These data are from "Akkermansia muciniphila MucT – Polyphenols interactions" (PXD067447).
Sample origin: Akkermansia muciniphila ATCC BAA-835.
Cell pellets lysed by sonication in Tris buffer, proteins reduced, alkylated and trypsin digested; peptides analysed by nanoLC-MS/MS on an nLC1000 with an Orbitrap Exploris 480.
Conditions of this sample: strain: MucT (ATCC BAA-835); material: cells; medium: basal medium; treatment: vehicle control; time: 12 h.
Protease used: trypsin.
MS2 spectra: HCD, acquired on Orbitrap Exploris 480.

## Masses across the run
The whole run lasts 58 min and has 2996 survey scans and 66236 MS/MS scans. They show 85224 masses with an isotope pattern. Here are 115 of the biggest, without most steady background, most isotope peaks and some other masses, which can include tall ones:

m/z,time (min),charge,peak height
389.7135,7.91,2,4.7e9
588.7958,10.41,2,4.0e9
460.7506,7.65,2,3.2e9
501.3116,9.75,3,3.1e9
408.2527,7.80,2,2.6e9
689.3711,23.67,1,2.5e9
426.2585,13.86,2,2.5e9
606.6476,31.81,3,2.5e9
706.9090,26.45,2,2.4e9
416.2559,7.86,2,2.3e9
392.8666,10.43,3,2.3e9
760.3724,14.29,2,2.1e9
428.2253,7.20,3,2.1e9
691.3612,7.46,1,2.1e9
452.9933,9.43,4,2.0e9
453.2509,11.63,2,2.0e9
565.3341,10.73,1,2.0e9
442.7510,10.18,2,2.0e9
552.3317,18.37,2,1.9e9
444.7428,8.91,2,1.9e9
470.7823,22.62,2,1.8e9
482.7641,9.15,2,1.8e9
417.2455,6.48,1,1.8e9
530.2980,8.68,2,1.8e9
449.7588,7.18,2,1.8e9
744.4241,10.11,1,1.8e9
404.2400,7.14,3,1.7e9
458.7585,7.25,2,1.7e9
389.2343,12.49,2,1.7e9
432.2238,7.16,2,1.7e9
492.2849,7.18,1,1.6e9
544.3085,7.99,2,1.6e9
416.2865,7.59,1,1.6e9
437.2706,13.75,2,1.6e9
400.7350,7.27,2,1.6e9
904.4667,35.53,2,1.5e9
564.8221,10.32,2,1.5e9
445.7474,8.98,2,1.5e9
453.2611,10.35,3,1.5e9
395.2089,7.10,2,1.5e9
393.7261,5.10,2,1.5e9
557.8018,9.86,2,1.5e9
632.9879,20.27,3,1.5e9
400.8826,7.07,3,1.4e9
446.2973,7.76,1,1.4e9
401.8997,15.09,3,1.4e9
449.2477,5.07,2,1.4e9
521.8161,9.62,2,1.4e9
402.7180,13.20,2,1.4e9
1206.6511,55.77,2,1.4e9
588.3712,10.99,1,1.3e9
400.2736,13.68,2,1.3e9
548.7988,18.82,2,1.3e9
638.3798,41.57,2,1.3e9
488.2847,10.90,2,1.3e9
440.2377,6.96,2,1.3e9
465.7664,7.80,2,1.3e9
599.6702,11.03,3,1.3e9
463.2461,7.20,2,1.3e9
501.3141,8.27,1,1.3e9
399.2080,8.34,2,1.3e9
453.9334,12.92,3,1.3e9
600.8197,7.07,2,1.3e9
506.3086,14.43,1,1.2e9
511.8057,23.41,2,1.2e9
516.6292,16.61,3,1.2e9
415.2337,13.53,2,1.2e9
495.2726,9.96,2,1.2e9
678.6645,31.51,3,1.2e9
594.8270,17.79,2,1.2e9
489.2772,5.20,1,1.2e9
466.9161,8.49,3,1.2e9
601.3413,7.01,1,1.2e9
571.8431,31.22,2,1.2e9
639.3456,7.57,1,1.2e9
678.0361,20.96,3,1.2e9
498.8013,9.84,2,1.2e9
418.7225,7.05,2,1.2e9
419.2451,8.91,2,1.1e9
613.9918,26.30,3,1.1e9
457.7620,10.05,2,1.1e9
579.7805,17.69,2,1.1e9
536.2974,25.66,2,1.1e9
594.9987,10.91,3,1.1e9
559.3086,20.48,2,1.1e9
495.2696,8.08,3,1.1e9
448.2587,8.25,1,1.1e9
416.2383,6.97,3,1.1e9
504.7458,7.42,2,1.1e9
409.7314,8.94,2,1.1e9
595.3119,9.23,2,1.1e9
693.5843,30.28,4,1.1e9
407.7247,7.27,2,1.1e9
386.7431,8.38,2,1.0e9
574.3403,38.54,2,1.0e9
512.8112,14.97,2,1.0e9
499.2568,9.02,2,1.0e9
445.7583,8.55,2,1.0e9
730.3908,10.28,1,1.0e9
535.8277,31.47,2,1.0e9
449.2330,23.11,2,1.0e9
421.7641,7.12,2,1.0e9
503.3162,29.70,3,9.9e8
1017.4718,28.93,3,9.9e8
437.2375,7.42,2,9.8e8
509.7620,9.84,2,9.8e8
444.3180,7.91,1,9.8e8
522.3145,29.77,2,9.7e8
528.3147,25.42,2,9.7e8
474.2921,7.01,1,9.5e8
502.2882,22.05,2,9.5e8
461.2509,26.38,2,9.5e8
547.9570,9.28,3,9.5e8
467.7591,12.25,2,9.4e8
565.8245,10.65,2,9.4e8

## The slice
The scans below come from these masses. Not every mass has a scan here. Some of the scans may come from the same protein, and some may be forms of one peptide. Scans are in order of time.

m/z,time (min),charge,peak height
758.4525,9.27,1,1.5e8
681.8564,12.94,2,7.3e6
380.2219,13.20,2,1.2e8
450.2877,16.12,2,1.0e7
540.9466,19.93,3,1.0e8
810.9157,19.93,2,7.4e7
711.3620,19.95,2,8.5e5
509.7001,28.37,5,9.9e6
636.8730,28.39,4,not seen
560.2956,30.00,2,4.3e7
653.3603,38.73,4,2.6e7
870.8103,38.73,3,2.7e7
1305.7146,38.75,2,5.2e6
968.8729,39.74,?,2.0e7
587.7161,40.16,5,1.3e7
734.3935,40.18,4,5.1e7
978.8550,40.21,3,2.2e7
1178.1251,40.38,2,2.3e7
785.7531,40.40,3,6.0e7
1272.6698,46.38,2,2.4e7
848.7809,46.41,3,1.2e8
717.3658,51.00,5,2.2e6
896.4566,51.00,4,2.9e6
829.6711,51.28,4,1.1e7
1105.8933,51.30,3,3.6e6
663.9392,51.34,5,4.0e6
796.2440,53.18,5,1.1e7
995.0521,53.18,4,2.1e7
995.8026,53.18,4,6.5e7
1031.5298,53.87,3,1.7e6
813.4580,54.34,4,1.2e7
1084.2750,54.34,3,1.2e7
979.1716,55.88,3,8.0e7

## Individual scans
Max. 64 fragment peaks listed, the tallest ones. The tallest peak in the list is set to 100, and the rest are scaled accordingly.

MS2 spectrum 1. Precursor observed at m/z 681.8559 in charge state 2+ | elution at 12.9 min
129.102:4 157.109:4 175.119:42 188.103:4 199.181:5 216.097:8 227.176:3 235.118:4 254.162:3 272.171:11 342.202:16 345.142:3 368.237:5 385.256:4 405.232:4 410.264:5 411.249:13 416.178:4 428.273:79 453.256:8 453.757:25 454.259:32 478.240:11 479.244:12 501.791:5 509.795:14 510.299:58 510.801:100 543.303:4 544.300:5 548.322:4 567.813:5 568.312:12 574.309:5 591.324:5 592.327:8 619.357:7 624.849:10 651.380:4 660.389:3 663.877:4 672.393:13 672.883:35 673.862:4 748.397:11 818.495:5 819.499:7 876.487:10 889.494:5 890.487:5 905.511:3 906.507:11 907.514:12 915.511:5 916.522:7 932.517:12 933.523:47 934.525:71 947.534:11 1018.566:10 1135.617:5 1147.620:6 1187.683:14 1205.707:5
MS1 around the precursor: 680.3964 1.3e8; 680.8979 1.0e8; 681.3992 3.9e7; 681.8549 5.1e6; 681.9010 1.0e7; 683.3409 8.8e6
Best match: NTEAAKEAYPLR, 99%
From: GreA/GreB family elongation factor (Amuc_0531, B2UNZ9)
Peaks accounted for: 175.119 y(1) | 509.795 y(9)(2+) | 748.397 y(6) | 947.534 y(8) | 876.487 y(7) | 1018.566 y(9) | 216.097 b(2) | 619.357 y(5) | 1147.620 y(10) | 574.309 y(10)(2+) | 416.178 b(4) | 548.322 y(4) | 385.256 y(3) | 157.109 y(1)-H2O | 188.103 a(2) | 345.142 b(3)
Likely interfering peptide: ILDLPHKDPRR (2+), giving 227.176 b(2) | 342.202 b(3) | 428.273 y(3) | 543.303 y(4) | 905.511 y(7) | 932.517 b(8)

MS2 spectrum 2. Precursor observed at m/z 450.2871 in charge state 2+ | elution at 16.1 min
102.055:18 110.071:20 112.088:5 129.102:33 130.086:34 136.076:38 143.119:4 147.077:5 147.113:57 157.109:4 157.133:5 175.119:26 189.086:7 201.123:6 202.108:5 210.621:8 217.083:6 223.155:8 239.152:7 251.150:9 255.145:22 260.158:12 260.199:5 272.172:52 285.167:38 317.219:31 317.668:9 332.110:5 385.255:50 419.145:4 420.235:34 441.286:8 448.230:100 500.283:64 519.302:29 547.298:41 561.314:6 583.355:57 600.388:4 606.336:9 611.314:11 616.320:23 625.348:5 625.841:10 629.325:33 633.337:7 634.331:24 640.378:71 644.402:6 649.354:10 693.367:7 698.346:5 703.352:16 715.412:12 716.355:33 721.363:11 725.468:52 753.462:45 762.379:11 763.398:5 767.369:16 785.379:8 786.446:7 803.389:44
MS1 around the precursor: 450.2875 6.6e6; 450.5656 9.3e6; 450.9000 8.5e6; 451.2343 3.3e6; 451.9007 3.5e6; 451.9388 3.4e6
Best match: VRVLDGIK, 99%
From: GreA/GreB family elongation factor (Amuc_0531, B2UNZ9)
Peaks accounted for: 640.378 b(6) | 147.113 y(1) | 583.355 b(5) | 725.468 a(7) | 753.462 b(7) | 130.086 y(1)-NH3 | 129.102 y(1)-H2O | 317.219 y(3) | 441.286 parent-H2O(2+) | 239.152 b(2)-NH3 | 644.402 y(6) | 112.088 imm(R-NH3) | 260.199 y(2)
Likely interfering peptide: RQYVSSEDIPR (3+), giving 175.119 y(1) | 272.172 y(2) | 285.167 b(2) | 385.255 y(3) | 448.230 b(3) | 500.283 y(4) | 547.298 b(4) | 629.325 y(5) | 634.331 b(5) | 716.355 y(6) | 721.363 b(6) | 803.389 y(7)

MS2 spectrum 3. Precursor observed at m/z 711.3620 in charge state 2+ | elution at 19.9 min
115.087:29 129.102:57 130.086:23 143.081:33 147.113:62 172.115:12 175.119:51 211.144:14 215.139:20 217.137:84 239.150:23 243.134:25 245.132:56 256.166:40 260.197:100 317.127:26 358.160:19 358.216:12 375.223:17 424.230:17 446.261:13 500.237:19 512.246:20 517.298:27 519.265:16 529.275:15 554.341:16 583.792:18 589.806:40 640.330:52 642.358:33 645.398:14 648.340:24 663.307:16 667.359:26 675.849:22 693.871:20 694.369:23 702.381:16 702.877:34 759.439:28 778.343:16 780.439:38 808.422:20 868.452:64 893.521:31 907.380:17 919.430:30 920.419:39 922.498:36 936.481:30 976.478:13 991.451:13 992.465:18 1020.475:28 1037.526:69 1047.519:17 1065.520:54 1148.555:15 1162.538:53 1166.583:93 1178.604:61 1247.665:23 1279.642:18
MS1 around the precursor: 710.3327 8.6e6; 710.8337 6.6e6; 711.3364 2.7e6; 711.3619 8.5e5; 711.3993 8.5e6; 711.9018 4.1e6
Best match: AALEDYNKAADLK, 90%
From: GreA/GreB family elongation factor (Amuc_0531, B2UNZ9)
Peaks accounted for: 260.197 y(2) | 1166.583 y(10) | 1037.526 y(9) | 147.113 y(1) | 129.102 y(1)-H2O | 1162.538 b(11) | 640.330 y(11)(2+) | 256.166 b(3) | 922.498 y(8) | 143.081 b(2) | 115.087 a(2) | 759.439 y(7) | 517.298 y(5) | 243.134 internal LE | 130.086 y(1)-NH3 | 675.849 y(12)(2+) | 215.139 internal LE-CO | 500.237 b(5) | 358.160 internal LED | 583.792 y(10)(2+) | 1279.642 y(11) | 1047.519 b(10) | 375.223 y(3) | 663.307 b(6) | 519.265 y(9)(2+) | 1148.555 y(10)-H2O | 645.398 y(6) | 976.478 b(9) | 446.261 y(4)

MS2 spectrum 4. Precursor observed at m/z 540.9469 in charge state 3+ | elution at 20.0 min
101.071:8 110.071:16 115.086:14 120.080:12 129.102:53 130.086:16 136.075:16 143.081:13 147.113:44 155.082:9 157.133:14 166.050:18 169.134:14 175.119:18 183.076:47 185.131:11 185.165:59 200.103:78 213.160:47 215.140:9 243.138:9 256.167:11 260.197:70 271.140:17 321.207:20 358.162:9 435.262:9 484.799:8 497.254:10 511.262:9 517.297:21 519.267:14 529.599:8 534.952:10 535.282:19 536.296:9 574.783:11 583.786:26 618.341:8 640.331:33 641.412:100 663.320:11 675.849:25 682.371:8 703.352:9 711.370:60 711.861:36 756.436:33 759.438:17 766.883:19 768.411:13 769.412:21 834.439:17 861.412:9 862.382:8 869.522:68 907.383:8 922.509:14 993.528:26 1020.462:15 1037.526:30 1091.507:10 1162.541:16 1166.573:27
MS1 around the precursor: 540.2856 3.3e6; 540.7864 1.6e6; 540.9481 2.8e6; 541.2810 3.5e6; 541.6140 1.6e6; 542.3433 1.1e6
Relative to scan 3, this peptide measures about 199.11 Da heavier. Recurring here: that scan's y(5), y(7), y(9), y(9)(2+), y(10), y(10)(2+), y(11)(2+) and y(12)(2+).
Best match: AQAALEDYNKAADLK, 99%
From: GreA/GreB family elongation factor (Amuc_0531, B2UNZ9)
Peaks accounted for: 200.103 b(2) | 260.197 y(2) | 711.370 y(13)(2+) | 129.102 y(1)-H2O | 183.076 b(2)-NH3 | 147.113 y(1) | 640.331 y(11)(2+) | 1037.526 y(9) | 1166.573 y(10) | 583.786 y(10)(2+) | 675.849 y(12)(2+) | 517.297 y(5) | 766.883 y(14)-NH3(2+) | 271.140 b(3) | 759.438 y(7) | 130.086 y(1)-NH3 | 136.075 imm(Y) | 115.086 internal AA-CO | 519.267 y(9)(2+) | 143.081 internal AA | 256.167 internal AAL | 574.783 y(10)-H2O(2+) | 358.162 internal LED | 101.071 imm(Q)

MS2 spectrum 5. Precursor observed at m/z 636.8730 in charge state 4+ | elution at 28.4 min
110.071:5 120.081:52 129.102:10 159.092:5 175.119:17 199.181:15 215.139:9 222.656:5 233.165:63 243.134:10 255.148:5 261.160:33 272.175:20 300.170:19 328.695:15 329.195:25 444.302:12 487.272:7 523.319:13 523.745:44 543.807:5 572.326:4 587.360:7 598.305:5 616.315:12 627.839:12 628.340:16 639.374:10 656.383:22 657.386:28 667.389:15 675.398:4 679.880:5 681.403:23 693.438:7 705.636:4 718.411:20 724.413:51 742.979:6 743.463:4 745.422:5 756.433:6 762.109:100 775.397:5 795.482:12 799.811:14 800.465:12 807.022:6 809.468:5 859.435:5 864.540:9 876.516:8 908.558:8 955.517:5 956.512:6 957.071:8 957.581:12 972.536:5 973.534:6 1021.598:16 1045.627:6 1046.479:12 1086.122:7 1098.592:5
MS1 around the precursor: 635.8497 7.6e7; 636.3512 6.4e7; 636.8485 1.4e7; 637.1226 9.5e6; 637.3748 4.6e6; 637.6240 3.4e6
Best match: FLIEEGQDKVLVKHLKHELLR, 99%
From: GreA/GreB family elongation factor (Amuc_0531, B2UNZ9)
Peaks accounted for: 762.109 y(19)(3+) | 233.165 a(2) | 120.081 imm(F) | 724.413 y(18)(3+) | 261.160 b(2) | 681.403 y(17)(3+) | 175.119 y(1) | 1021.598 y(17)(2+) | 628.340 b(11)-NH3(2+) | 667.389 y(5) | 799.811 y(20)(3+) | 523.319 y(8)(2+) | 795.482 y(6) | 957.581 y(16)(2+)+i | 627.839 b(11)-H2O(2+) | 243.134 internal IE | 864.540 y(14)(2+) | 215.139 internal IE-CO | 957.071 y(16)(2+) | 908.558 y(7) | 1086.122 y(18)(2+) | 587.360 y(9)(2+) | 693.438 y(11)(2+) | 742.979 y(12)(2+) | 1045.627 y(8) | 807.022 y(13)(2+) | 110.071 imm(H)

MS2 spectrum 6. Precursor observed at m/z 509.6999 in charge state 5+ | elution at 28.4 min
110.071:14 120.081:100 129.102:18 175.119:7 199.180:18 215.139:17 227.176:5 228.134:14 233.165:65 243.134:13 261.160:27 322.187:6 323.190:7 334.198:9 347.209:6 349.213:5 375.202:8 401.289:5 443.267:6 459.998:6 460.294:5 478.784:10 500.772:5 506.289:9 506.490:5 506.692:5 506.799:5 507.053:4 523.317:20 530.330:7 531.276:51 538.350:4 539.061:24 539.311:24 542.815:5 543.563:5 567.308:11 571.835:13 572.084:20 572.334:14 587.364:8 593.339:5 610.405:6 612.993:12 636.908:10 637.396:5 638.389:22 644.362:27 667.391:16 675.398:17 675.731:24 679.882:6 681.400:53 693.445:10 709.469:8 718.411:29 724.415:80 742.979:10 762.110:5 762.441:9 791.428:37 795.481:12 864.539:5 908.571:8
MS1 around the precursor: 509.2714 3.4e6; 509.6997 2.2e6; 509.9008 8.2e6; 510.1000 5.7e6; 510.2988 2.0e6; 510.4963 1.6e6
The same neutral mass as scan 5, in a different charge state and at about the same time. Shared peaks include that scan's y(8)(2+), y(9)(2+), y(11)(2+), y(12)(2+), y(14)(2+), y(17)(3+), y(18)(3+) and y(19)(3+).
Best match: FLIEEGQDKVLVKHLKHELLR, 99%
From: GreA/GreB family elongation factor (Amuc_0531, B2UNZ9)
Peaks accounted for: 120.081 imm(F) | 724.415 y(18)(3+) | 233.165 a(2) | 681.400 y(17)(3+) | 261.160 b(2) | 638.389 y(16)(3+) | 523.317 y(8)(2+) | 199.180 internal LI-CO | 215.139 internal IE-CO | 667.391 y(5) | 110.071 imm(H) | 243.134 internal IE | 795.481 y(6) | 742.979 y(12)(2+) | 693.445 y(11)(2+) | 636.908 y(10)(2+) | 334.198 y(5)(2+) | 506.289 parent-NH3(5+) | 762.441 y(19)(3+)+i | 587.364 y(9)(2+) | 908.571 y(7) | 530.330 y(4) | 175.119 y(1) | 506.490 parent-NH3(5+)+i | 401.289 y(3) | 864.539 y(14)(2+) | 762.110 y(19)(3+) | 349.213 y(8)(3+) | 506.692 parent-NH3(5+)+2i | 227.176 internal LI | 538.350 y(13)(3+)

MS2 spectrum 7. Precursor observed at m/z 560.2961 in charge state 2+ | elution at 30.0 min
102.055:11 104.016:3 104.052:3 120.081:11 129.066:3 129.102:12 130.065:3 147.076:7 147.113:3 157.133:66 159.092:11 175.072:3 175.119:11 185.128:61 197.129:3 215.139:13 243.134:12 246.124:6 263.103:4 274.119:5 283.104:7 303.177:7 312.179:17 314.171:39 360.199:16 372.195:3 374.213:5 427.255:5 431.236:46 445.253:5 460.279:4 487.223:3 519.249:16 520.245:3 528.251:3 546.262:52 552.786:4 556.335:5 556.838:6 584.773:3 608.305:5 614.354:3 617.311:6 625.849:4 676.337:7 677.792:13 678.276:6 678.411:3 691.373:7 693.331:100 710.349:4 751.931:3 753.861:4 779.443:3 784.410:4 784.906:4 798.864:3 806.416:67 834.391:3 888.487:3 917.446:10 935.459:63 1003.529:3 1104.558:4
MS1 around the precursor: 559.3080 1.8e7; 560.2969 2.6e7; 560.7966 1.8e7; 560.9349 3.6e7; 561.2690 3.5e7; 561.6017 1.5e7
Best match: ALELFDAGGAR, 99%
From: GreA/GreB family elongation factor (Amuc_0531, B2UNZ9)
Peaks accounted for: 693.331 y(7) | 806.416 y(8) | 157.133 a(2) | 935.459 y(9) | 185.128 b(2) | 546.262 y(6) | 431.236 y(5) | 314.171 b(3) | 360.199 y(4) | 215.139 internal LE-CO | 243.134 internal LE | 175.119 y(1) | 102.055 imm(E) | 120.081 imm(F) | 917.446 y(9)-H2O | 303.177 y(3) | 427.255 b(4) | 263.103 internal FD | 129.066 internal AG | 528.251 y(6)-H2O

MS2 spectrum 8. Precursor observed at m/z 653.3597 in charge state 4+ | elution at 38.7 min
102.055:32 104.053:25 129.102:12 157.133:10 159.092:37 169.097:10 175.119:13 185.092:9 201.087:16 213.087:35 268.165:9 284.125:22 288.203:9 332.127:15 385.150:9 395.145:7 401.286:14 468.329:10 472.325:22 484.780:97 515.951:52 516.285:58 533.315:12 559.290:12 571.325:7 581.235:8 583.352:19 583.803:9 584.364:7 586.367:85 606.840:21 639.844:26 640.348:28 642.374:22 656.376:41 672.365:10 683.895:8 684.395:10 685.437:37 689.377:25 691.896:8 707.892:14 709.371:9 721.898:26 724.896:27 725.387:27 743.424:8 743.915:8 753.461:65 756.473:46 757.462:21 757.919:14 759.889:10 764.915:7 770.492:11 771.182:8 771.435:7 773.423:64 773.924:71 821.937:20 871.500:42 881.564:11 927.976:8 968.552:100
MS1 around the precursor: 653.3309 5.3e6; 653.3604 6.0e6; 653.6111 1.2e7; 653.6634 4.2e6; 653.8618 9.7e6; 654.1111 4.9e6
Best match: VRVLDGIKMEAVMAEPDAVNALIR, 99%
From: GreA/GreB family elongation factor (Amuc_0531, B2UNZ9)
Peaks accounted for: 968.552 y(9) | 484.780 y(9)(2+) | 586.367 y(5) | 753.461 b(7) | 756.473 y(7) | 871.500 y(8) | 656.376 b(12)(2+) | 685.437 y(6) | 213.087 internal PD | 102.055 imm(E) | 721.898 b(13)(2+) | 104.053 imm(M) | 284.125 internal PDA | 472.325 y(4) | 606.840 b(11)(2+) | 821.937 b(15)(2+) | 583.352 b(5) | 201.087 internal EA | 332.127 internal MEA | 401.286 y(3) | 175.119 y(1) | 881.564 b(8) | 468.329 b(4) | 185.092 internal PD-CO | 288.203 y(2) | 927.976 b(17)(2+) | 571.325 b(10)(2+)

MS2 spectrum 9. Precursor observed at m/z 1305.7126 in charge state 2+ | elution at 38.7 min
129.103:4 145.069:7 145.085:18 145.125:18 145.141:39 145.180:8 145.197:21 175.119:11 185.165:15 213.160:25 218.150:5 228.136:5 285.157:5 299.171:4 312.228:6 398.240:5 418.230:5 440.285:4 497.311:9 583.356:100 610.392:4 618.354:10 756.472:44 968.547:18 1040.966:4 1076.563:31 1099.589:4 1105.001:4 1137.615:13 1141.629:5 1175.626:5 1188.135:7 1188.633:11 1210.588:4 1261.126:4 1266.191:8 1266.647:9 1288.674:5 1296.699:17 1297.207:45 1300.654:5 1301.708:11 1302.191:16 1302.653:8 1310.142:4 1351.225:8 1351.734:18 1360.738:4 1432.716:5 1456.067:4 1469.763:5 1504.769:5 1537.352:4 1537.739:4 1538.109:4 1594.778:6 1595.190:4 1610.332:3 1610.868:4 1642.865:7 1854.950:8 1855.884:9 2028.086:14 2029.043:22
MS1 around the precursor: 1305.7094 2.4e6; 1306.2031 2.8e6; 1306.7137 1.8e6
Same neutral mass as scan 8, at another charge and at about the same time. Shared peaks include scan 8's b(5), y(1), y(7) and y(9).
Best match: VRVLDGIKMEAVMAEPDAVNALIR, 60%; alternatively something unlisted, 40%
From: GreA/GreB family elongation factor (Amuc_0531, B2UNZ9), if the peptide is right
Peaks accounted for: 583.356 b(5) | 1297.207 parent-NH3(2+) | 756.472 y(7) | 968.547 y(9) | 1296.699 parent-H2O(2+) | 2028.086 y(19) | 175.119 y(1) | 1854.950 b(17) | 1642.865 b(15) | 1141.629 b(10) | 398.240 internal VNAL | 1469.763 y(14) | 285.157 internal AVN | 299.171 internal NAL

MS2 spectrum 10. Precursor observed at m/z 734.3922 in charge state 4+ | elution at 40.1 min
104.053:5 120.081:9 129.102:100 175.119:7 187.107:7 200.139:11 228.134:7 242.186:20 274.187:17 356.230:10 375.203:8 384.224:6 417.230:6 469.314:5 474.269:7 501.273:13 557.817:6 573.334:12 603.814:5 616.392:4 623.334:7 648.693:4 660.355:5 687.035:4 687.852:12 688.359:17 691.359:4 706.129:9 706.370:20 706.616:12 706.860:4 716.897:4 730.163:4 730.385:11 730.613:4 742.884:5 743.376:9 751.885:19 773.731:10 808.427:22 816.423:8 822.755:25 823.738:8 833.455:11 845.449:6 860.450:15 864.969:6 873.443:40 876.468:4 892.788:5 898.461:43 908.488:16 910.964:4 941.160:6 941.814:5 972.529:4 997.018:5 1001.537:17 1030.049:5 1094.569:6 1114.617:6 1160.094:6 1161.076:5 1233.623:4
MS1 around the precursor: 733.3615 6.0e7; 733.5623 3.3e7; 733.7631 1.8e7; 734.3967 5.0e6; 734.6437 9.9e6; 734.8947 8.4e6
Best match: LKNLFMEDKSIIQEMIKGQDVAEVR, 99%
From: GreA/GreB family elongation factor (Amuc_0531, B2UNZ9)
Peaks accounted for: 898.461 y(23)(3+) | 873.443 y(8) | 822.755 y(21)(3+) | 808.427 y(14)(2+) | 242.186 b(2) | 751.885 y(13)(2+) | 274.187 y(2) | 688.359 y(6) | 1001.537 y(9) | 908.488 y(16)(2+) | 860.450 y(22)(3+) | 501.273 y(9)(2+) | 573.334 y(5) | 687.852 y(12)(2+) | 200.139 internal NL-CO | 356.230 b(3) | 773.731 y(20)(3+) | 743.376 y(13)-NH3(2+) | 120.081 imm(F) | 375.203 internal NLF | 816.423 y(7) | 623.334 y(11)(2+) | 228.134 internal NL | 474.269 y(4) | 175.119 y(1) | 1160.094 y(20)(2+) | 864.969 y(15)(2+) | 1094.569 y(19)(2+) | 557.817 y(10)(2+) | 845.449 b(14)(2+) | 941.160 y(24)(3+) | 1114.617 y(10) | 660.355 b(11)(2+) | 1030.049 y(18)(2+) | 742.884 y(13)-H2O(2+) | 469.314 b(4) | 104.053 imm(M) | 603.814 b(10)(2+) | 687.035 y(18)(3+) | 972.529 y(17)(2+) | 910.964 b(15)(2+) | 1233.623 y(21)(2+) | 648.693 y(17)(3+) | 876.468 b(7) | 716.897 b(12)(2+)

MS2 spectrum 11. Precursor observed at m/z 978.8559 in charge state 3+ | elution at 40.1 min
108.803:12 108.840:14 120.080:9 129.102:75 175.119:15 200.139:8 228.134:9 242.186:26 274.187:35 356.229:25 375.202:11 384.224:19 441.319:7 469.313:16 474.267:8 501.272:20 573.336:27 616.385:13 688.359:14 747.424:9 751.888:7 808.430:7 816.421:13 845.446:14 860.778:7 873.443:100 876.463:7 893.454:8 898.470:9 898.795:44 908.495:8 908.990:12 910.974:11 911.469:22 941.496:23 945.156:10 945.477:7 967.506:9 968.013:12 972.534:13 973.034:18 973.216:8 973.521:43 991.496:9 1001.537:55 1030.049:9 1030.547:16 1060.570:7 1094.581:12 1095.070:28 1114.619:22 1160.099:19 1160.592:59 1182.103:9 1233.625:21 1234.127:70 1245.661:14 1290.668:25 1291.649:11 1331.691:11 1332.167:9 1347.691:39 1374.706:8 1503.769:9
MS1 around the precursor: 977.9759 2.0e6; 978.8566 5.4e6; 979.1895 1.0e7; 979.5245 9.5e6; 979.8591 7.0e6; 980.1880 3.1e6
Same neutral mass as scan 10, in a different charge state and at about the same time. Shared peaks include that scan's y(13)(2+), y(14)(2+), y(16)(2+), y(17)(2+), y(18)(2+), y(19)(2+), y(20)(2+) and y(21)(2+).
Best match: LKNLFMEDKSIIQEMIKGQDVAEVR, 99%
From: GreA/GreB family elongation factor (Amuc_0531, B2UNZ9)
Peaks accounted for: 873.443 y(8) | 1001.537 y(9) | 274.187 y(2) | 573.336 y(5) | 242.186 b(2) | 356.229 b(3) | 911.469 b(15)(2+)+i | 1114.619 y(10) | 1233.625 y(21)(2+) | 501.272 y(9)(2+) | 1160.099 y(20)(2+) | 973.034 y(17)(2+)+i | 469.313 b(4) | 1030.547 y(18)(2+)+i | 175.119 y(1) | 688.359 y(6) | 1245.661 y(11) | 845.446 b(14)(2+) | 972.534 y(17)(2+) | 616.385 b(5) | 816.421 y(7) | 908.990 y(16)(2+)+i | 1094.581 y(19)(2+) | 968.013 b(16)(2+)+i | 375.202 internal NLF | 910.974 b(15)(2+) | 747.424 b(6) | 991.496 b(8) | 228.134 internal NL | 1030.049 y(18)(2+) | 967.506 b(16)(2+) | 120.080 imm(F) | 200.139 internal NL-CO | 474.267 y(4) | 1374.706 y(12) | 908.495 y(16)(2+) | 751.888 y(13)(2+) | 876.463 b(7) | 441.319 a(4) | 808.430 y(14)(2+)

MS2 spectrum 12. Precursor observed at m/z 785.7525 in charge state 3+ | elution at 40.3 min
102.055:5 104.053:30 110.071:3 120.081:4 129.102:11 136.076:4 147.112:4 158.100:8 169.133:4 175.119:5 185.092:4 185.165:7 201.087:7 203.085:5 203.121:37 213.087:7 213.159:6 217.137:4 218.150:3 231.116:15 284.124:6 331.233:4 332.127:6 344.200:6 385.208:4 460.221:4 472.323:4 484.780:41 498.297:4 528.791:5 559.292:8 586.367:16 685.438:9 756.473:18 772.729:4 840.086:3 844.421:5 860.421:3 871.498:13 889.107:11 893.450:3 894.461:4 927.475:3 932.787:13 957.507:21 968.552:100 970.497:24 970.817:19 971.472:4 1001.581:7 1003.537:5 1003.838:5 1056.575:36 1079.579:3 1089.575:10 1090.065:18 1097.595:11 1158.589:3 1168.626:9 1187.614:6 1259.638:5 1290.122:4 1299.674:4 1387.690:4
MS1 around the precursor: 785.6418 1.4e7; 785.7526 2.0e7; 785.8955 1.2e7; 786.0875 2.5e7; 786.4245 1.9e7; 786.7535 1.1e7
Compared with scan 8, the neutral mass is about 255.17 Da lighter. The peaks in common include that scan's y(1), y(4), y(5), y(6), y(7), y(8), y(9) and y(9)(2+). Shifted by that mass, divided by the ion's charge: scan 8's b(4) to 213.159 (b(2) here), b(7) to 498.297 (b(5) here), b(12)(2+) to 528.791 (b(10)(2+) here).
Best match: VLDGIKMEAVMAEPDAVNALIR, 99%
From: GreA/GreB family elongation factor (Amuc_0531, B2UNZ9)
Peaks accounted for: 968.552 y(9) | 484.780 y(9)(2+) | 203.121 internal VM-CO | 1056.575 b(10) | 104.053 imm(M) | 957.507 b(9) | 756.473 y(7) | 586.367 y(5) | 231.116 internal VM | 871.498 y(8) | 1097.595 y(10) | 1168.626 y(11) | 685.438 y(6) | 201.087 internal EA | 185.165 a(2) | 213.087 internal PD | 332.127 internal MEA | 284.124 internal PDA | 213.159 b(2) | 1187.614 b(11) | 175.119 y(1) | 528.791 b(10)(2+) | 102.055 imm(E) | 203.085 internal MA | 1387.690 b(13) | 498.297 b(5) | 1299.674 y(12) | 185.092 internal PD-CO | 460.221 internal KMEA | 385.208 b(4) | 472.323 y(4) | 1079.579 y(10)-H2O

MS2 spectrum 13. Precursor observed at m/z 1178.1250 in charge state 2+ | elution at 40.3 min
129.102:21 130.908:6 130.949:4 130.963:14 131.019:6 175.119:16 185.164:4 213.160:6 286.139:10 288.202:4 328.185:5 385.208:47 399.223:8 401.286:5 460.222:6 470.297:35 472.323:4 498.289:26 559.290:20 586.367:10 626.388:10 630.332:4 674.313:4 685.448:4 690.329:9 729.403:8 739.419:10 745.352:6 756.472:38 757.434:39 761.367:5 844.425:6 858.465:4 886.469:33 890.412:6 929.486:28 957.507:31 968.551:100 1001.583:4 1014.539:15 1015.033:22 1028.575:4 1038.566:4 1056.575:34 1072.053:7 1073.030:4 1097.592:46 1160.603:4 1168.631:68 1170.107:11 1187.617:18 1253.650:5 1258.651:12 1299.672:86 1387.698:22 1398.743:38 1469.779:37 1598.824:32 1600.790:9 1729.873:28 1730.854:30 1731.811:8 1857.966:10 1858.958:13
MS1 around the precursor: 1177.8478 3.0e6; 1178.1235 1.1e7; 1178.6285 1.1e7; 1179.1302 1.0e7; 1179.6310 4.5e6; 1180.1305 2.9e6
The same neutral mass as scan 12, at another charge and at about the same time. Recurring here: scan 12's y(1), y(4), y(5), y(7), y(9), y(10), y(11) and y(12).
Best match: VLDGIKMEAVMAEPDAVNALIR, 99%
From: GreA/GreB family elongation factor (Amuc_0531, B2UNZ9)
Peaks accounted for: 968.551 y(9) | 1299.672 y(12) | 1168.631 y(11) | 385.208 b(4) | 1097.592 y(10) | 757.434 b(7) | 1398.743 y(13) | 756.472 y(7) | 1469.779 y(14) | 470.297 a(5) | 1056.575 b(10) | 886.469 b(8) | 1598.824 y(15) | 957.507 b(9) | 1729.873 y(16) | 929.486 y(17)(2+) | 498.289 b(5) | 1387.698 b(13) | 1015.033 y(19)(2+)+i | 1187.617 b(11) | 175.119 y(1) | 1014.539 y(19)(2+) | 1858.958 y(17)+i | 1258.651 b(12) | 286.139 internal LDG | 739.419 b(7)-H2O | 1857.966 y(17) | 586.367 y(5) | 626.388 b(6) | 399.223 internal LDGI | 1072.053 y(20)(2+) | 460.222 internal KMEA | 213.160 b(2) | 401.286 y(3) | 328.185 b(3) | 472.323 y(4) | 185.164 a(2) | 288.202 y(2) | 1038.566 b(10)-H2O | 1028.575 a(10)

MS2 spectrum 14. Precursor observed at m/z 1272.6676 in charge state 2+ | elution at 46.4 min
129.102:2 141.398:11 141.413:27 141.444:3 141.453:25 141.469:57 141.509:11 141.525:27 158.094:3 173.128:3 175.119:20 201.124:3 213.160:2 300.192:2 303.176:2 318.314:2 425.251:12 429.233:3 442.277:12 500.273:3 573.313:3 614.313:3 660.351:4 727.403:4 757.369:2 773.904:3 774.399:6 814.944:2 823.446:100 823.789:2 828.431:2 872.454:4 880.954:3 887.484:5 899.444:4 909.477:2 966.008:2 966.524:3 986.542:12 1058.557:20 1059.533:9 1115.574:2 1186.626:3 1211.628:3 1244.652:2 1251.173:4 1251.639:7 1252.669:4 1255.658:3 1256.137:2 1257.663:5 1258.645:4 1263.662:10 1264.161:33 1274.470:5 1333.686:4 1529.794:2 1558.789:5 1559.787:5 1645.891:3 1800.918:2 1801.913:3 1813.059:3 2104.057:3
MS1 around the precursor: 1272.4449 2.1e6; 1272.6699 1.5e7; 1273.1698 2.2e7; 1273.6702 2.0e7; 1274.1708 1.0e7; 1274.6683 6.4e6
Best match: SIVEANIGDVGRFAEVLNSMPAVR, 99%
From: GreA/GreB family elongation factor (Amuc_0531, B2UNZ9)
Peaks accounted for: 823.446 y(15)(2+) | 1264.161 parent-NH3(2+) | 175.119 y(1) | 1058.557 y(20)(2+) | 425.251 y(4)-NH3 | 442.277 y(4) | 986.542 y(9) | 1263.662 parent-H2O(2+) | 774.399 y(7) | 1559.787 b(15)+i | 1558.789 b(15) | 887.484 y(8) | 1333.686 y(12) | 872.454 y(16)-NH3(2+) | 660.351 y(6) | 727.403 b(7) | 899.444 b(9) | 880.954 y(16)(2+) | 1211.628 b(12) | 201.124 b(2) | 1645.891 y(15) | 573.313 y(5) | 500.273 b(5) | 614.313 b(6) | 773.904 y(14)(2+) | 429.233 b(4) | 1186.626 y(11) | 158.094 y(1)-NH3 | 173.128 a(2) | 1801.913 y(17)-NH3+i | 966.008 y(18)(2+) | 213.160 internal IV | 1115.574 y(10) | 909.477 y(17)(2+) | 1529.794 y(14)-NH3 | 757.369 y(7)-NH3 | 1800.918 y(17)-NH3 | 300.192 b(3) | 814.944 y(15)-NH3(2+)

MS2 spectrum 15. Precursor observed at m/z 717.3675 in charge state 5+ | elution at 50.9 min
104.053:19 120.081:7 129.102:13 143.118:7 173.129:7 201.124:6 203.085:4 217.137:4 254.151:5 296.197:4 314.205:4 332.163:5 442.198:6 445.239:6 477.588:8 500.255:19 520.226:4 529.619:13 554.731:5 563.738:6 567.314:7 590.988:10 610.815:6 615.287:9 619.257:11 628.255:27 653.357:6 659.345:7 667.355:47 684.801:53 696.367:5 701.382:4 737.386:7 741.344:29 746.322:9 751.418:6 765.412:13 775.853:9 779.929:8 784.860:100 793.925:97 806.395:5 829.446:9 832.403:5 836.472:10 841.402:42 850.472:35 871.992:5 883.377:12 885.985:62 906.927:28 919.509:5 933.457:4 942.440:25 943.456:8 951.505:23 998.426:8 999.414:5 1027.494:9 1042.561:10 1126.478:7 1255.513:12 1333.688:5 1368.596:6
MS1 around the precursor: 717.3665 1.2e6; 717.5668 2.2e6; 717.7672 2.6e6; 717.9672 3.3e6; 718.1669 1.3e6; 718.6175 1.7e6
Best match: [Gln->pyro-Glu]-QRHDASKPLFGLPVGIAMLSLIEQDHMDGGPNR, 99%
From: GreA/GreB family elongation factor (Amuc_0531, B2UNZ9)
Peaks accounted for: 784.860 y(14)(2+) | 793.925 b(15)(2+) | 885.985 b(17)(2+) | 684.801 y(12)(2+) | 667.355 b(12)(2+) | 841.402 y(15)(2+) | 850.472 b(16)(2+) | 741.344 y(13)(2+) | 906.927 y(16)(2+) | 628.255 y(11)(2+) | 942.440 y(17)(2+) | 951.505 b(18)(2+) | 104.053 imm(M) | 500.255 y(5) | 765.412 b(14)(2+) | 529.619 b(15)(3+) | 1255.513 y(11) | 883.377 y(8) | 619.257 y(11)-H2O(2+) | 590.988 b(17)(3+) | 1042.561 b(20)-H2O(2+) | 615.287 y(6) | 1027.494 y(19)(2+) | 775.853 y(14)-H2O(2+) | 746.322 y(7) | 477.588 b(13)(3+) | 998.426 y(9) | 120.081 imm(F) | 567.314 b(16)(3+) | 1126.478 y(10) | 173.129 internal LS-CO | 201.124 internal LS | 1368.596 y(12) | 442.198 y(8)(2+) | 563.738 y(10)(2+) | 610.815 b(11)(2+) | 445.239 b(12)(3+) | 832.403 y(15)-H2O(2+) | 254.151 internal PVG | 1333.688 b(12) | 332.163 internal MLS | 554.731 y(10)-H2O(2+) | 806.395 b(7) | 520.226 b(4) | 203.085 internal AM | 701.382 b(20)(3+) | 314.205 internal LSL | 296.197 internal LSL-H2O

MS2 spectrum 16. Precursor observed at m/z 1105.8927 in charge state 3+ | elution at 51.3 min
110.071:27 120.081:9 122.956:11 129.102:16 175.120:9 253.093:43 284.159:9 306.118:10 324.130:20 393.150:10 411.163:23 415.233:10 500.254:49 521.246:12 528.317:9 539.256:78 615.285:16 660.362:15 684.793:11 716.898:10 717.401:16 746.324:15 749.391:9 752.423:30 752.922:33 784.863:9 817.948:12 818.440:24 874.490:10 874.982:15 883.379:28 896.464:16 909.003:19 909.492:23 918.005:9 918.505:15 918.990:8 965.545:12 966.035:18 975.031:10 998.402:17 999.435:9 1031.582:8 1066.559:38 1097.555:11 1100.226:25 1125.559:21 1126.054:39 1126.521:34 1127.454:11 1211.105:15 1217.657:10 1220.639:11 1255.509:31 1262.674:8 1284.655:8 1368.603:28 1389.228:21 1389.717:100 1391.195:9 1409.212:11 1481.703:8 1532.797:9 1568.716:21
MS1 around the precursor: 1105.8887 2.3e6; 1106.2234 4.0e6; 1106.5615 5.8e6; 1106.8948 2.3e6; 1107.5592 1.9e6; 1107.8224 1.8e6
Against scan 15, the neutral mass is about 267.14 Da lighter. Recurring here: that scan's y(5), y(6), y(7), y(8), y(11), y(12), y(12)(2+) and y(14)(2+). Moved by the same mass, divided by the ion's charge: that scan's b(7) to 539.256 (b(5) here), b(12) to 1066.559 (b(10) here), b(15)(2+) to 660.362 (b(13)(2+) here), b(16)(2+) to 716.898 (b(14)(2+) here), b(17)(2+) to 752.423 (b(15)(2+) here).
Best match: HDASKPLFGLPVGIAMLSLIEQDHMDGGPNR, 98%
From: GreA/GreB family elongation factor (Amuc_0531, B2UNZ9)
Peaks accounted for: 539.256 b(5) | 500.254 y(5) | 253.093 b(2) | 1126.054 y(21)(2+)+i | 1066.559 b(10) | 752.922 b(15)(2+)+i | 1255.509 y(11) | 752.423 b(15)(2+) | 883.379 y(8) | 1368.603 y(12) | 110.071 imm(H) | 1100.226 parent-NH3(3+) | 909.492 b(18)-NH3(2+) | 411.163 b(4) | 1125.559 y(21)(2+) | 1389.228 y(26)(2+) | 1568.716 y(14) | 324.130 b(3) | 909.003 b(18)-H2O(2+) | 966.035 b(19)-NH3(2+) | 998.402 y(9) | 896.464 b(8) | 615.285 y(6) | 717.401 b(14)(2+)+i | 918.505 b(18)(2+)+i | 660.362 b(13)(2+) | 746.324 y(7) | 965.545 b(19)-H2O(2+) | 521.246 b(5)-H2O | 817.948 b(16)(2+) | 684.793 y(12)(2+) | 874.490 b(17)(2+) | 306.118 b(3)-H2O | 716.898 b(14)(2+) | 393.150 b(4)-H2O | 415.233 internal PLFG | 784.863 y(14)(2+) | 918.005 b(18)(2+) | 175.120 y(1) | 749.391 b(7) | 528.317 internal PLFGL | 120.081 imm(F) | 1481.703 y(13) | 1262.674 b(12)

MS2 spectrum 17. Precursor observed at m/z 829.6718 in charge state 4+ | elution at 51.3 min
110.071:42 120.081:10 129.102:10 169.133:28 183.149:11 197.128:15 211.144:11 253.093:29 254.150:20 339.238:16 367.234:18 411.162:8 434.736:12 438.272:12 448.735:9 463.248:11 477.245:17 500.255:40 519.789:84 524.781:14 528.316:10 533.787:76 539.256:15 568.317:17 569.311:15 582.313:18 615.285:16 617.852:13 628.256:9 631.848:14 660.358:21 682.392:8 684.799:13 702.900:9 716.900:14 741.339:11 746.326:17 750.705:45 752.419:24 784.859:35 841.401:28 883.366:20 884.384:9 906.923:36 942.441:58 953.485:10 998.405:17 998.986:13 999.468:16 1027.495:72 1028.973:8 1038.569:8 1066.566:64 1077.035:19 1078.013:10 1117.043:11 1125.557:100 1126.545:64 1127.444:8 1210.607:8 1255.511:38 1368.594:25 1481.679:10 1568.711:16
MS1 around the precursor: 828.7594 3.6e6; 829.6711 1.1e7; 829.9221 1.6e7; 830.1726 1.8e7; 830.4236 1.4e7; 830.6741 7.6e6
The same neutral mass as scan 16, at another charge and at about the same time. Shared peaks include scan 16's y(9), y(11), y(12), y(12)(2+), y(13), y(14), y(14)(2+) and y(21)(2+).
Best match: HDASKPLFGLPVGIAMLSLIEQDHMDGGPNR, 99%
From: GreA/GreB family elongation factor (Amuc_0531, B2UNZ9)
Peaks accounted for: 1125.557 y(21)(2+) | 533.787 b(10)(2+) | 1027.495 y(19)(2+) | 1066.566 b(10) | 942.441 y(17)(2+) | 750.705 y(21)(3+) | 110.071 imm(H) | 500.255 y(5) | 1255.511 y(11) | 906.923 y(16)(2+) | 784.859 y(14)(2+) | 253.093 b(2) | 841.401 y(15)(2+) | 169.133 internal PV-CO | 1368.594 y(12) | 752.419 b(15)(2+) | 660.358 b(13)(2+) | 254.150 internal PVG | 1077.035 y(20)(2+) | 367.234 internal GLPV | 582.313 b(11)(2+) | 477.245 b(9)(2+) | 998.405 y(9) | 746.326 y(7) | 1568.711 y(14) | 615.285 y(6) | 339.238 internal KPL | 539.256 b(5) | 569.311 internal PVGIAM | 197.128 internal PV | 716.900 b(14)(2+) | 631.848 b(12)(2+) | 524.781 b(10)-H2O(2+) | 998.986 y(18)(2+) | 684.799 y(12)(2+) | 438.272 internal PVGIA | 211.144 internal PL | 183.149 internal PL-CO | 741.339 y(13)(2+) | 1117.043 y(21)-NH3(2+) | 120.081 imm(F) | 1481.679 y(13) | 528.316 internal PLFGL | 953.485 b(9) | 628.256 y(11)(2+) | 448.735 b(8)(2+) | 1038.569 a(10) | 1210.607 y(23)(2+) | 411.162 b(4)

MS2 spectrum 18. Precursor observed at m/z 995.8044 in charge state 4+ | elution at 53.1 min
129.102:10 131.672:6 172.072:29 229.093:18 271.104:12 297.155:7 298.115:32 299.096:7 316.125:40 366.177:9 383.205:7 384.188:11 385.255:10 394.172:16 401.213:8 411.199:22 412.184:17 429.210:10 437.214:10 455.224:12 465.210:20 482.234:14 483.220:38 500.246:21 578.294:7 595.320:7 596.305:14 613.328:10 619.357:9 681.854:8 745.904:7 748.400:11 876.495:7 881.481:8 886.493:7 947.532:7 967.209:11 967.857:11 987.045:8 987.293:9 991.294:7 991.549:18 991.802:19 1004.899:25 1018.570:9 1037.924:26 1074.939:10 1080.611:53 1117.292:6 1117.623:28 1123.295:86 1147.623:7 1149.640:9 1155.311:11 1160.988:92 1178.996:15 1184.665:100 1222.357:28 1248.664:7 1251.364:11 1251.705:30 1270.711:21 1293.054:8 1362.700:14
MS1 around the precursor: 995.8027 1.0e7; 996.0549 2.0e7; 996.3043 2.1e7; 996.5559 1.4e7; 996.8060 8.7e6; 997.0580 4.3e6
Relative to scan 1, this peptide measures about 2617.49 Da heavier. The peaks in common include that scan's y(3), y(5), y(6), y(7), y(8), y(9) and y(10).
Best match: NGGSLALQQVLELAVLRDDLIASLKNTEAAKEAYPLR, 99%
From: GreA/GreB family elongation factor (Amuc_0531, B2UNZ9)
Peaks accounted for: 1184.665 y(32)(3+) | 1160.988 y(31)(3+) | 1123.295 y(30)(3+) | 1080.611 y(29)(3+) | 316.125 b(4) | 483.220 b(6)-NH3 | 298.115 b(4)-H2O | 1251.705 y(34)(3+)+i | 172.072 b(2) | 1222.357 y(33)(3+) | 1037.924 y(28)(3+) | 1004.899 y(27)(3+) | 411.199 b(5)-H2O | 500.246 b(6) | 991.802 parent-NH3(4+)+i | 229.093 b(3) | 991.549 parent-NH3(4+) | 412.184 b(5)-NH3 | 1362.700 y(12) | 596.305 b(7)-NH3 | 482.234 b(6)-H2O | 967.209 y(26)(3+) | 1251.364 y(34)(3+) | 748.400 y(6) | 429.210 b(5) | 385.255 y(3) | 613.328 b(7) | 1018.570 y(9) | 619.357 y(5) | 681.854 y(12)(2+) | 401.213 a(5) | 881.481 y(16)(2+) | 886.493 y(24)(3+) | 383.205 y(10)(3+) | 876.495 y(7) | 745.904 y(13)(2+) | 595.320 b(7)-H2O | 991.294 parent-H2O(4+) | 299.096 b(4)-NH3 | 947.532 y(8) | 1147.623 y(10) | 1248.664 y(11)

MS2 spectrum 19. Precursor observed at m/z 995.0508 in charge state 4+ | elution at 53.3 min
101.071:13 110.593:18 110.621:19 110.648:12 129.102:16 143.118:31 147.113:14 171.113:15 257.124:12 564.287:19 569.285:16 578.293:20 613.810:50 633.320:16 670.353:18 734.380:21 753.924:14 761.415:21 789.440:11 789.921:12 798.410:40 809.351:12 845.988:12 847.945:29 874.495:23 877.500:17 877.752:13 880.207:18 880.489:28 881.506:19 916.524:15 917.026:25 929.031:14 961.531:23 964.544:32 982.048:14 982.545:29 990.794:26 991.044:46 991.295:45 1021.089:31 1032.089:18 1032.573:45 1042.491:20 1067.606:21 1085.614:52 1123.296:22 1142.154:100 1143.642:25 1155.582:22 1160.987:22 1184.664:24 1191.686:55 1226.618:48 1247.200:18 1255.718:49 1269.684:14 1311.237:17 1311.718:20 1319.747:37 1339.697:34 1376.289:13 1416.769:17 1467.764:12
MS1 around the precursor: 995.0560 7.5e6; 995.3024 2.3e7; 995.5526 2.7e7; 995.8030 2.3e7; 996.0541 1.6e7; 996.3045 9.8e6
Best match: AVDADVRNGGSLALQQVLELAVLRDDLIASLKNTEAAK, 99%
From: GreA/GreB family elongation factor (Amuc_0531, B2UNZ9)
Peaks accounted for: 1142.154 y(21)(2+) | 1191.686 y(22)(2+) | 1085.614 y(20)(2+) | 613.810 b(13)(2+) | 1255.718 y(23)(2+) | 1226.618 b(13) | 991.044 parent-NH3(4+)+i | 991.295 parent-NH3(4+)+2i | 1032.573 y(10) | 798.410 b(16)(2+) | 1319.747 y(24)(2+) | 1339.697 b(14) | 964.544 y(18)(2+) | 143.118 a(2) | 1021.089 y(19)(2+) | 982.545 b(28)(3+) | 847.945 b(17)(2+) | 990.794 parent-NH3(4+) | 874.495 y(8) | 961.531 y(9) | 1155.582 b(12) | 734.380 b(15)(2+) | 761.415 y(7) | 578.293 b(12)(2+) | 1042.491 b(11) | 670.353 b(14)(2+) | 1247.200 y(23)-NH3(2+) | 1416.769 b(27)(2+) | 1311.237 y(24)-NH3(2+) | 129.102 y(1)-H2O | 633.320 y(6) | 569.285 b(12)-H2O(2+) | 171.113 b(2) | 147.113 y(1) | 1269.684 y(36)(3+) | 929.031 y(17)(2+) | 1376.289 y(25)(2+) | 101.071 imm(Q) | 257.124 internal QQ | 1467.764 b(15)

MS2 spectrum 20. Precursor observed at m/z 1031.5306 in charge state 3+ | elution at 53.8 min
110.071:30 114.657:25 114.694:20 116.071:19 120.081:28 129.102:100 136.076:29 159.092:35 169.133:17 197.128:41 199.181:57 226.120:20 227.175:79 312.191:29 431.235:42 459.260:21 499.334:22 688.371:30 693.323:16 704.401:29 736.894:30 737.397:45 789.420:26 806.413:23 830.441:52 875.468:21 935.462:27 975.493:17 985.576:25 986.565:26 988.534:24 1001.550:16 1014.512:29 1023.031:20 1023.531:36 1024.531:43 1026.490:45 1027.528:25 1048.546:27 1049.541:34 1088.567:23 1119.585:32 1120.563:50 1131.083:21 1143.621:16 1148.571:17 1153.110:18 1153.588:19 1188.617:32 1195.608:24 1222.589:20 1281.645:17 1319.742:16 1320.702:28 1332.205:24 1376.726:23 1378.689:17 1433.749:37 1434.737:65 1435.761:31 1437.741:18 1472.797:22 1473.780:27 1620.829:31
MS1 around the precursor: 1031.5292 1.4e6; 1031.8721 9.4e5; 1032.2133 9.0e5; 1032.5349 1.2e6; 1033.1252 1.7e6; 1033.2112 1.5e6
Compared with scan 7, this peptide measures about 1972.99 Da heavier. Shared peaks include that scan's y(5), y(7), y(8) and y(9).
Best match: RVYATLPAIFGEDWPQ[Deamidated]KALELFDAGGAR, 80%; alternatively something unlisted, 20%
From: GreA/GreB family elongation factor (Amuc_0531, B2UNZ9), if the peptide is right
Peaks accounted for: 830.441 y(15)(2+) | 737.397 y(14)(2+) | 431.235 y(5) | 1433.749 b(13) | 1023.531 b(18)(2+)+i | 159.092 imm(W) | 1049.541 y(10)+i | 1119.585 y(11) | 704.401 b(6) | 1014.512 b(18)-NH3(2+) | 312.191 internal TLP | 136.076 imm(Y) | 120.081 b(2)-NH3(2+) | 935.462 y(9) | 1473.780 y(14) | 1048.546 y(10) | 985.576 b(9) | 806.413 y(8) | 1376.726 y(13) | 1023.031 b(18)(2+) | 693.323 y(7)

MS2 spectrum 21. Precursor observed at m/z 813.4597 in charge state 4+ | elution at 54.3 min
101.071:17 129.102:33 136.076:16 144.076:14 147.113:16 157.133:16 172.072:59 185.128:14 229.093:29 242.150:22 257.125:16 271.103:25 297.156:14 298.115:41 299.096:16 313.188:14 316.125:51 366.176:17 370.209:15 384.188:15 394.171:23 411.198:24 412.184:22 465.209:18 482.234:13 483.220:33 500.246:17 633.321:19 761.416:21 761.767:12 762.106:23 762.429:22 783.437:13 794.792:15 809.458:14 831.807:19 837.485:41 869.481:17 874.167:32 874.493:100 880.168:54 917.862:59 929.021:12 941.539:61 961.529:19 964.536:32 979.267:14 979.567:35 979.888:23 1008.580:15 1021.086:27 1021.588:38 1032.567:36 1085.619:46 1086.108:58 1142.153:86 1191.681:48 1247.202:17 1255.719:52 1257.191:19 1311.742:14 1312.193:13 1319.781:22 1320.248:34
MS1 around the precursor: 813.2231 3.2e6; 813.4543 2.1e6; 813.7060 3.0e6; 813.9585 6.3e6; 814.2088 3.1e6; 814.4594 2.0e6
Relative to scan 19, the neutral mass is about 726.36 Da lighter. Shared peaks include that scan's y(10), y(17)(2+), y(18)(2+), y(19)(2+), y(20)(2+), y(21)(2+), y(22)(2+) and y(23)(2+). Shifted by that mass: that scan's b(11) to 316.125 (b(4) here), b(13) to 500.246 (b(6) here).
Best match: NGGSLALQQVLELAVLRDDLIASLKNTEAAK, 99%
From: GreA/GreB family elongation factor (Amuc_0531, B2UNZ9)
Peaks accounted for: 874.493 y(8) | 1142.153 y(21)(2+) | 941.539 y(26)(3+) | 917.862 y(25)(3+) | 172.072 b(2) | 880.168 y(24)(3+) | 1255.719 y(23)(2+) | 316.125 b(4) | 1191.681 y(22)(2+) | 1085.619 y(20)(2+) | 298.115 b(4)-H2O | 837.485 y(23)(3+) | 1021.588 y(19)(2+)+i | 1032.567 y(10) | 483.220 b(6)-NH3 | 129.102 y(1)-H2O | 964.536 y(18)(2+) | 229.093 b(3) | 1021.086 y(19)(2+) | 411.198 b(5)-H2O | 762.106 y(21)(3+)+i | 242.150 internal LQ | 412.184 b(5)-NH3 | 761.416 y(7) | 961.529 y(9) | 633.321 y(6) | 101.071 imm(Q) | 1247.202 y(23)-NH3(2+) | 500.246 b(6) | 257.125 internal QQ | 147.113 y(1) | 157.133 internal LA-CO | 299.096 b(4)-NH3 | 794.792 y(22)(3+) | 370.209 internal LQQ | 144.076 a(2) | 185.128 internal LA | 313.188 internal ALQ | 482.234 b(6)-H2O | 761.767 y(21)(3+) | 929.021 y(17)(2+)

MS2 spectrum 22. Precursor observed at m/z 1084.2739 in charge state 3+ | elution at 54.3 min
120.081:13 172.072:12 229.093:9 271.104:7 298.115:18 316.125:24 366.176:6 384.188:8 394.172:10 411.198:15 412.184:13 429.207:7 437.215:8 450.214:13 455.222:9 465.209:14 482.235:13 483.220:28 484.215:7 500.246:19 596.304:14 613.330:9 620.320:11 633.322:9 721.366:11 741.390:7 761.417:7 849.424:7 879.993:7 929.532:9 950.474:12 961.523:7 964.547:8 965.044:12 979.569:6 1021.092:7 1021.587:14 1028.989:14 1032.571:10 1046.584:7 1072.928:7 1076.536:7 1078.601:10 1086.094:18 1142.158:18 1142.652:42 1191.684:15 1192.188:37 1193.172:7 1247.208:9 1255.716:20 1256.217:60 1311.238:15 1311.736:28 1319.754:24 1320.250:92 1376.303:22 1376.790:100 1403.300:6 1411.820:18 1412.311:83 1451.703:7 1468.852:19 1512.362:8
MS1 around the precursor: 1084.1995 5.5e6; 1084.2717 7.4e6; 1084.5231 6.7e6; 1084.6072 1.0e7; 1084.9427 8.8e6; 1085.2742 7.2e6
Same neutral mass as scan 21, in a different charge state and at about the same time. The peaks in common include that scan's y(7), y(9), y(10), y(18)(2+), y(19)(2+), y(21)(2+), y(22)(2+) and y(23)(2+).
Best match: NGGSLALQQVLELAVLRDDLIASLKNTEAAK, 99%
From: GreA/GreB family elongation factor (Amuc_0531, B2UNZ9)
Peaks accounted for: 1142.652 y(21)(2+)+i | 1192.188 y(22)(2+)+i | 483.220 b(6)-NH3 | 1311.736 y(24)-NH3(2+)+i | 1319.754 y(24)(2+) | 316.125 b(4) | 1376.303 y(25)(2+) | 1255.716 y(23)(2+) | 500.246 b(6) | 298.115 b(4)-H2O | 1411.820 y(26)(2+) | 1142.158 y(21)(2+) | 411.198 b(5)-H2O | 1191.684 y(22)(2+) | 1311.238 y(24)-NH3(2+) | 1021.587 y(19)(2+)+i | 596.304 b(7)-NH3 | 482.235 b(6)-H2O | 412.184 b(5)-NH3 | 172.072 b(2) | 965.044 y(18)(2+)+i | 1078.601 parent-NH3(3+) | 1032.571 y(10) | 613.330 b(7) | 229.093 b(3) | 633.322 y(6) | 1247.208 y(23)-NH3(2+) | 964.547 y(18)(2+) | 429.207 b(5) | 1021.092 y(19)(2+) | 961.523 y(9) | 761.417 y(7) | 741.390 b(8) | 1403.300 y(26)-NH3(2+)
Likely interfering peptide: AAVTADEIAETAQFFSFGTNDLTQTGLGMSR (3+), giving 450.214 y(4) | 620.320 y(6) | 721.366 y(7) | 849.424 y(8) | 950.474 y(9)

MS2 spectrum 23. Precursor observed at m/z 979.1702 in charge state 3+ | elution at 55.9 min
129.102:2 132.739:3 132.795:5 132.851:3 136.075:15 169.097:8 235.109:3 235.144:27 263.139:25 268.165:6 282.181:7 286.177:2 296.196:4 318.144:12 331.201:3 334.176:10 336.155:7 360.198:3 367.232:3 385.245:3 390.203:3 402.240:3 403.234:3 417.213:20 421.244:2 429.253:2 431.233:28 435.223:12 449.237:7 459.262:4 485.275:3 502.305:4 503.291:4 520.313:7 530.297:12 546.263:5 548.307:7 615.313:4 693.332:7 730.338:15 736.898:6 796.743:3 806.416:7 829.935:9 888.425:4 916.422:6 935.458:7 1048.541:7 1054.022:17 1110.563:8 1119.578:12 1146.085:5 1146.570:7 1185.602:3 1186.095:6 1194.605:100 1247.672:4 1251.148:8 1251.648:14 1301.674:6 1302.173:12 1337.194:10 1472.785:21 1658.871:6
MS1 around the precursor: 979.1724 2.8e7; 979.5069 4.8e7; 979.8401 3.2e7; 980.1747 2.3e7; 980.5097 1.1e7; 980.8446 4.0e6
Compared with scan 7, the neutral mass is about 1815.91 Da heavier. Recurring here: scan 7's y(4), y(5), y(6), y(7), y(8) and y(9).
Best match: VYATLPAIFGEDWPQKALELFDAGGAR, 99%
From: GreA/GreB family elongation factor (Amuc_0531, B2UNZ9)
Peaks accounted for: 1194.605 y(22)(2+) | 431.233 y(5) | 235.144 a(2) | 263.139 b(2) | 1472.785 y(14) | 417.213 b(4)-H2O | 1054.022 y(19)(2+) | 136.075 imm(Y) | 1251.648 y(23)(2+)+i | 318.144 internal YAT-H2O | 1302.173 y(24)(2+)+i | 530.297 b(5)-H2O | 435.223 b(4) | 1119.578 y(11) | 1337.194 y(25)(2+) | 334.176 b(3) | 829.935 y(15)(2+) | 1110.563 y(20)(2+) | 169.097 internal PA | 1251.148 y(23)(2+) | 282.181 internal LPA | 1048.541 y(10) | 449.237 internal YATL | 336.155 internal YAT | 935.458 y(9) | 520.313 a(5) | 806.416 y(8) | 693.332 y(7) | 548.307 b(5) | 736.898 y(14)(2+) | 1186.095 y(22)-NH3(2+) | 268.165 internal ATL-H2O | 1658.871 y(15) | 1301.674 y(24)(2+) | 546.263 y(6) | 1146.085 y(21)(2+) | 1247.672 y(12) | 615.313 internal PAIFGE | 1185.602 y(22)-H2O(2+) | 390.203 internal ELF | 235.109 internal YA | 360.198 y(4) | 286.177 internal ATL

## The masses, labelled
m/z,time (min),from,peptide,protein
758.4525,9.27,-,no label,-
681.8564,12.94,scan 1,NTEAAKEAYPLR,GreA/GreB family elongation factor (B2UNZ9)
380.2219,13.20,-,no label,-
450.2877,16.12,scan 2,VRVLDGIK,GreA/GreB family elongation factor (B2UNZ9)
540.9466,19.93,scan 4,AQAALEDYNKAADLK,GreA/GreB family elongation factor (B2UNZ9)
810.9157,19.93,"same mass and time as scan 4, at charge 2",AQAALEDYNKAADLK,GreA/GreB family elongation factor (B2UNZ9)
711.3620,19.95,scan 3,AALEDYNKAADLK,GreA/GreB family elongation factor (B2UNZ9)
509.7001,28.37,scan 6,FLIEEGQDKVLVKHLKHELLR,GreA/GreB family elongation factor (B2UNZ9)
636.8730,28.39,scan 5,FLIEEGQDKVLVKHLKHELLR,GreA/GreB family elongation factor (B2UNZ9)
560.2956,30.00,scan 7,ALELFDAGGAR,GreA/GreB family elongation factor (B2UNZ9)
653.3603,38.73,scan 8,VRVLDGIKMEAVMAEPDAVNALIR,GreA/GreB family elongation factor (B2UNZ9)
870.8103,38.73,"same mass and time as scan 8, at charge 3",VRVLDGIKMEAVMAEPDAVNALIR,GreA/GreB family elongation factor (B2UNZ9)
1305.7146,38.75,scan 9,VRVLDGIKMEAVMAEPDAVNALIR (uncertain),"GreA/GreB family elongation factor (B2UNZ9), if the peptide is right"
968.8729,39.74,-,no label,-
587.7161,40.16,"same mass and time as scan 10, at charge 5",LKNLFMEDKSIIQEMIKGQDVAEVR,GreA/GreB family elongation factor (B2UNZ9)
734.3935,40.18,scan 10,LKNLFMEDKSIIQEMIKGQDVAEVR,GreA/GreB family elongation factor (B2UNZ9)
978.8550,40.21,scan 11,LKNLFMEDKSIIQEMIKGQDVAEVR,GreA/GreB family elongation factor (B2UNZ9)
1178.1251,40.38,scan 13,VLDGIKMEAVMAEPDAVNALIR,GreA/GreB family elongation factor (B2UNZ9)
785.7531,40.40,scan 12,VLDGIKMEAVMAEPDAVNALIR,GreA/GreB family elongation factor (B2UNZ9)
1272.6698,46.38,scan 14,SIVEANIGDVGRFAEVLNSMPAVR,GreA/GreB family elongation factor (B2UNZ9)
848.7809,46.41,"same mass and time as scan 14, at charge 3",SIVEANIGDVGRFAEVLNSMPAVR,GreA/GreB family elongation factor (B2UNZ9)
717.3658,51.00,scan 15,[Gln->pyro-Glu]-QRHDASKPLFGLPVGIAMLSLIEQDHMDGGPNR,GreA/GreB family elongation factor (B2UNZ9)
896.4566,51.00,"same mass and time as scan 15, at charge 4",[Gln->pyro-Glu]-QRHDASKPLFGLPVGIAMLSLIEQDHMDGGPNR,GreA/GreB family elongation factor (B2UNZ9)
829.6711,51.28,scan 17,HDASKPLFGLPVGIAMLSLIEQDHMDGGPNR,GreA/GreB family elongation factor (B2UNZ9)
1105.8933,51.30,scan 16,HDASKPLFGLPVGIAMLSLIEQDHMDGGPNR,GreA/GreB family elongation factor (B2UNZ9)
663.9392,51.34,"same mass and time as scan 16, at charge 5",HDASKPLFGLPVGIAMLSLIEQDHMDGGPNR,GreA/GreB family elongation factor (B2UNZ9)
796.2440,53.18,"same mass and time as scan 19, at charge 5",AVDADVRNGGSLALQQVLELAVLRDDLIASLKNTEAAK,GreA/GreB family elongation factor (B2UNZ9)
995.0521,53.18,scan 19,AVDADVRNGGSLALQQVLELAVLRDDLIASLKNTEAAK,GreA/GreB family elongation factor (B2UNZ9)
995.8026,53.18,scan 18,NGGSLALQQVLELAVLRDDLIASLKNTEAAKEAYPLR,GreA/GreB family elongation factor (B2UNZ9)
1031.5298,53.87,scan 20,RVYATLPAIFGEDWPQ[Deamidated]KALELFDAGGAR (uncertain),"GreA/GreB family elongation factor (B2UNZ9), if the peptide is right"
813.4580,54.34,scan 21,NGGSLALQQVLELAVLRDDLIASLKNTEAAK,GreA/GreB family elongation factor (B2UNZ9)
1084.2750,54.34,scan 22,NGGSLALQQVLELAVLRDDLIASLKNTEAAK,GreA/GreB family elongation factor (B2UNZ9)
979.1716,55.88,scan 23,VYATLPAIFGEDWPQKALELFDAGGAR,GreA/GreB family elongation factor (B2UNZ9)

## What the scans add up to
- Scans 1, 2, 3, 4, 5, 6, 7, 8, 10, 11, 12, 13, 14, 15, 16, 17, 18, 19, 21, 22 and 23: 16 peptides of GreA/GreB family elongation factor (Amuc_0531, B2UNZ9). These scans cover residues 170-184, 187-278, 282-308, 316-336, 350-382 and 386-410 of its 615 residues. Scans 9 and 20 may belong here too.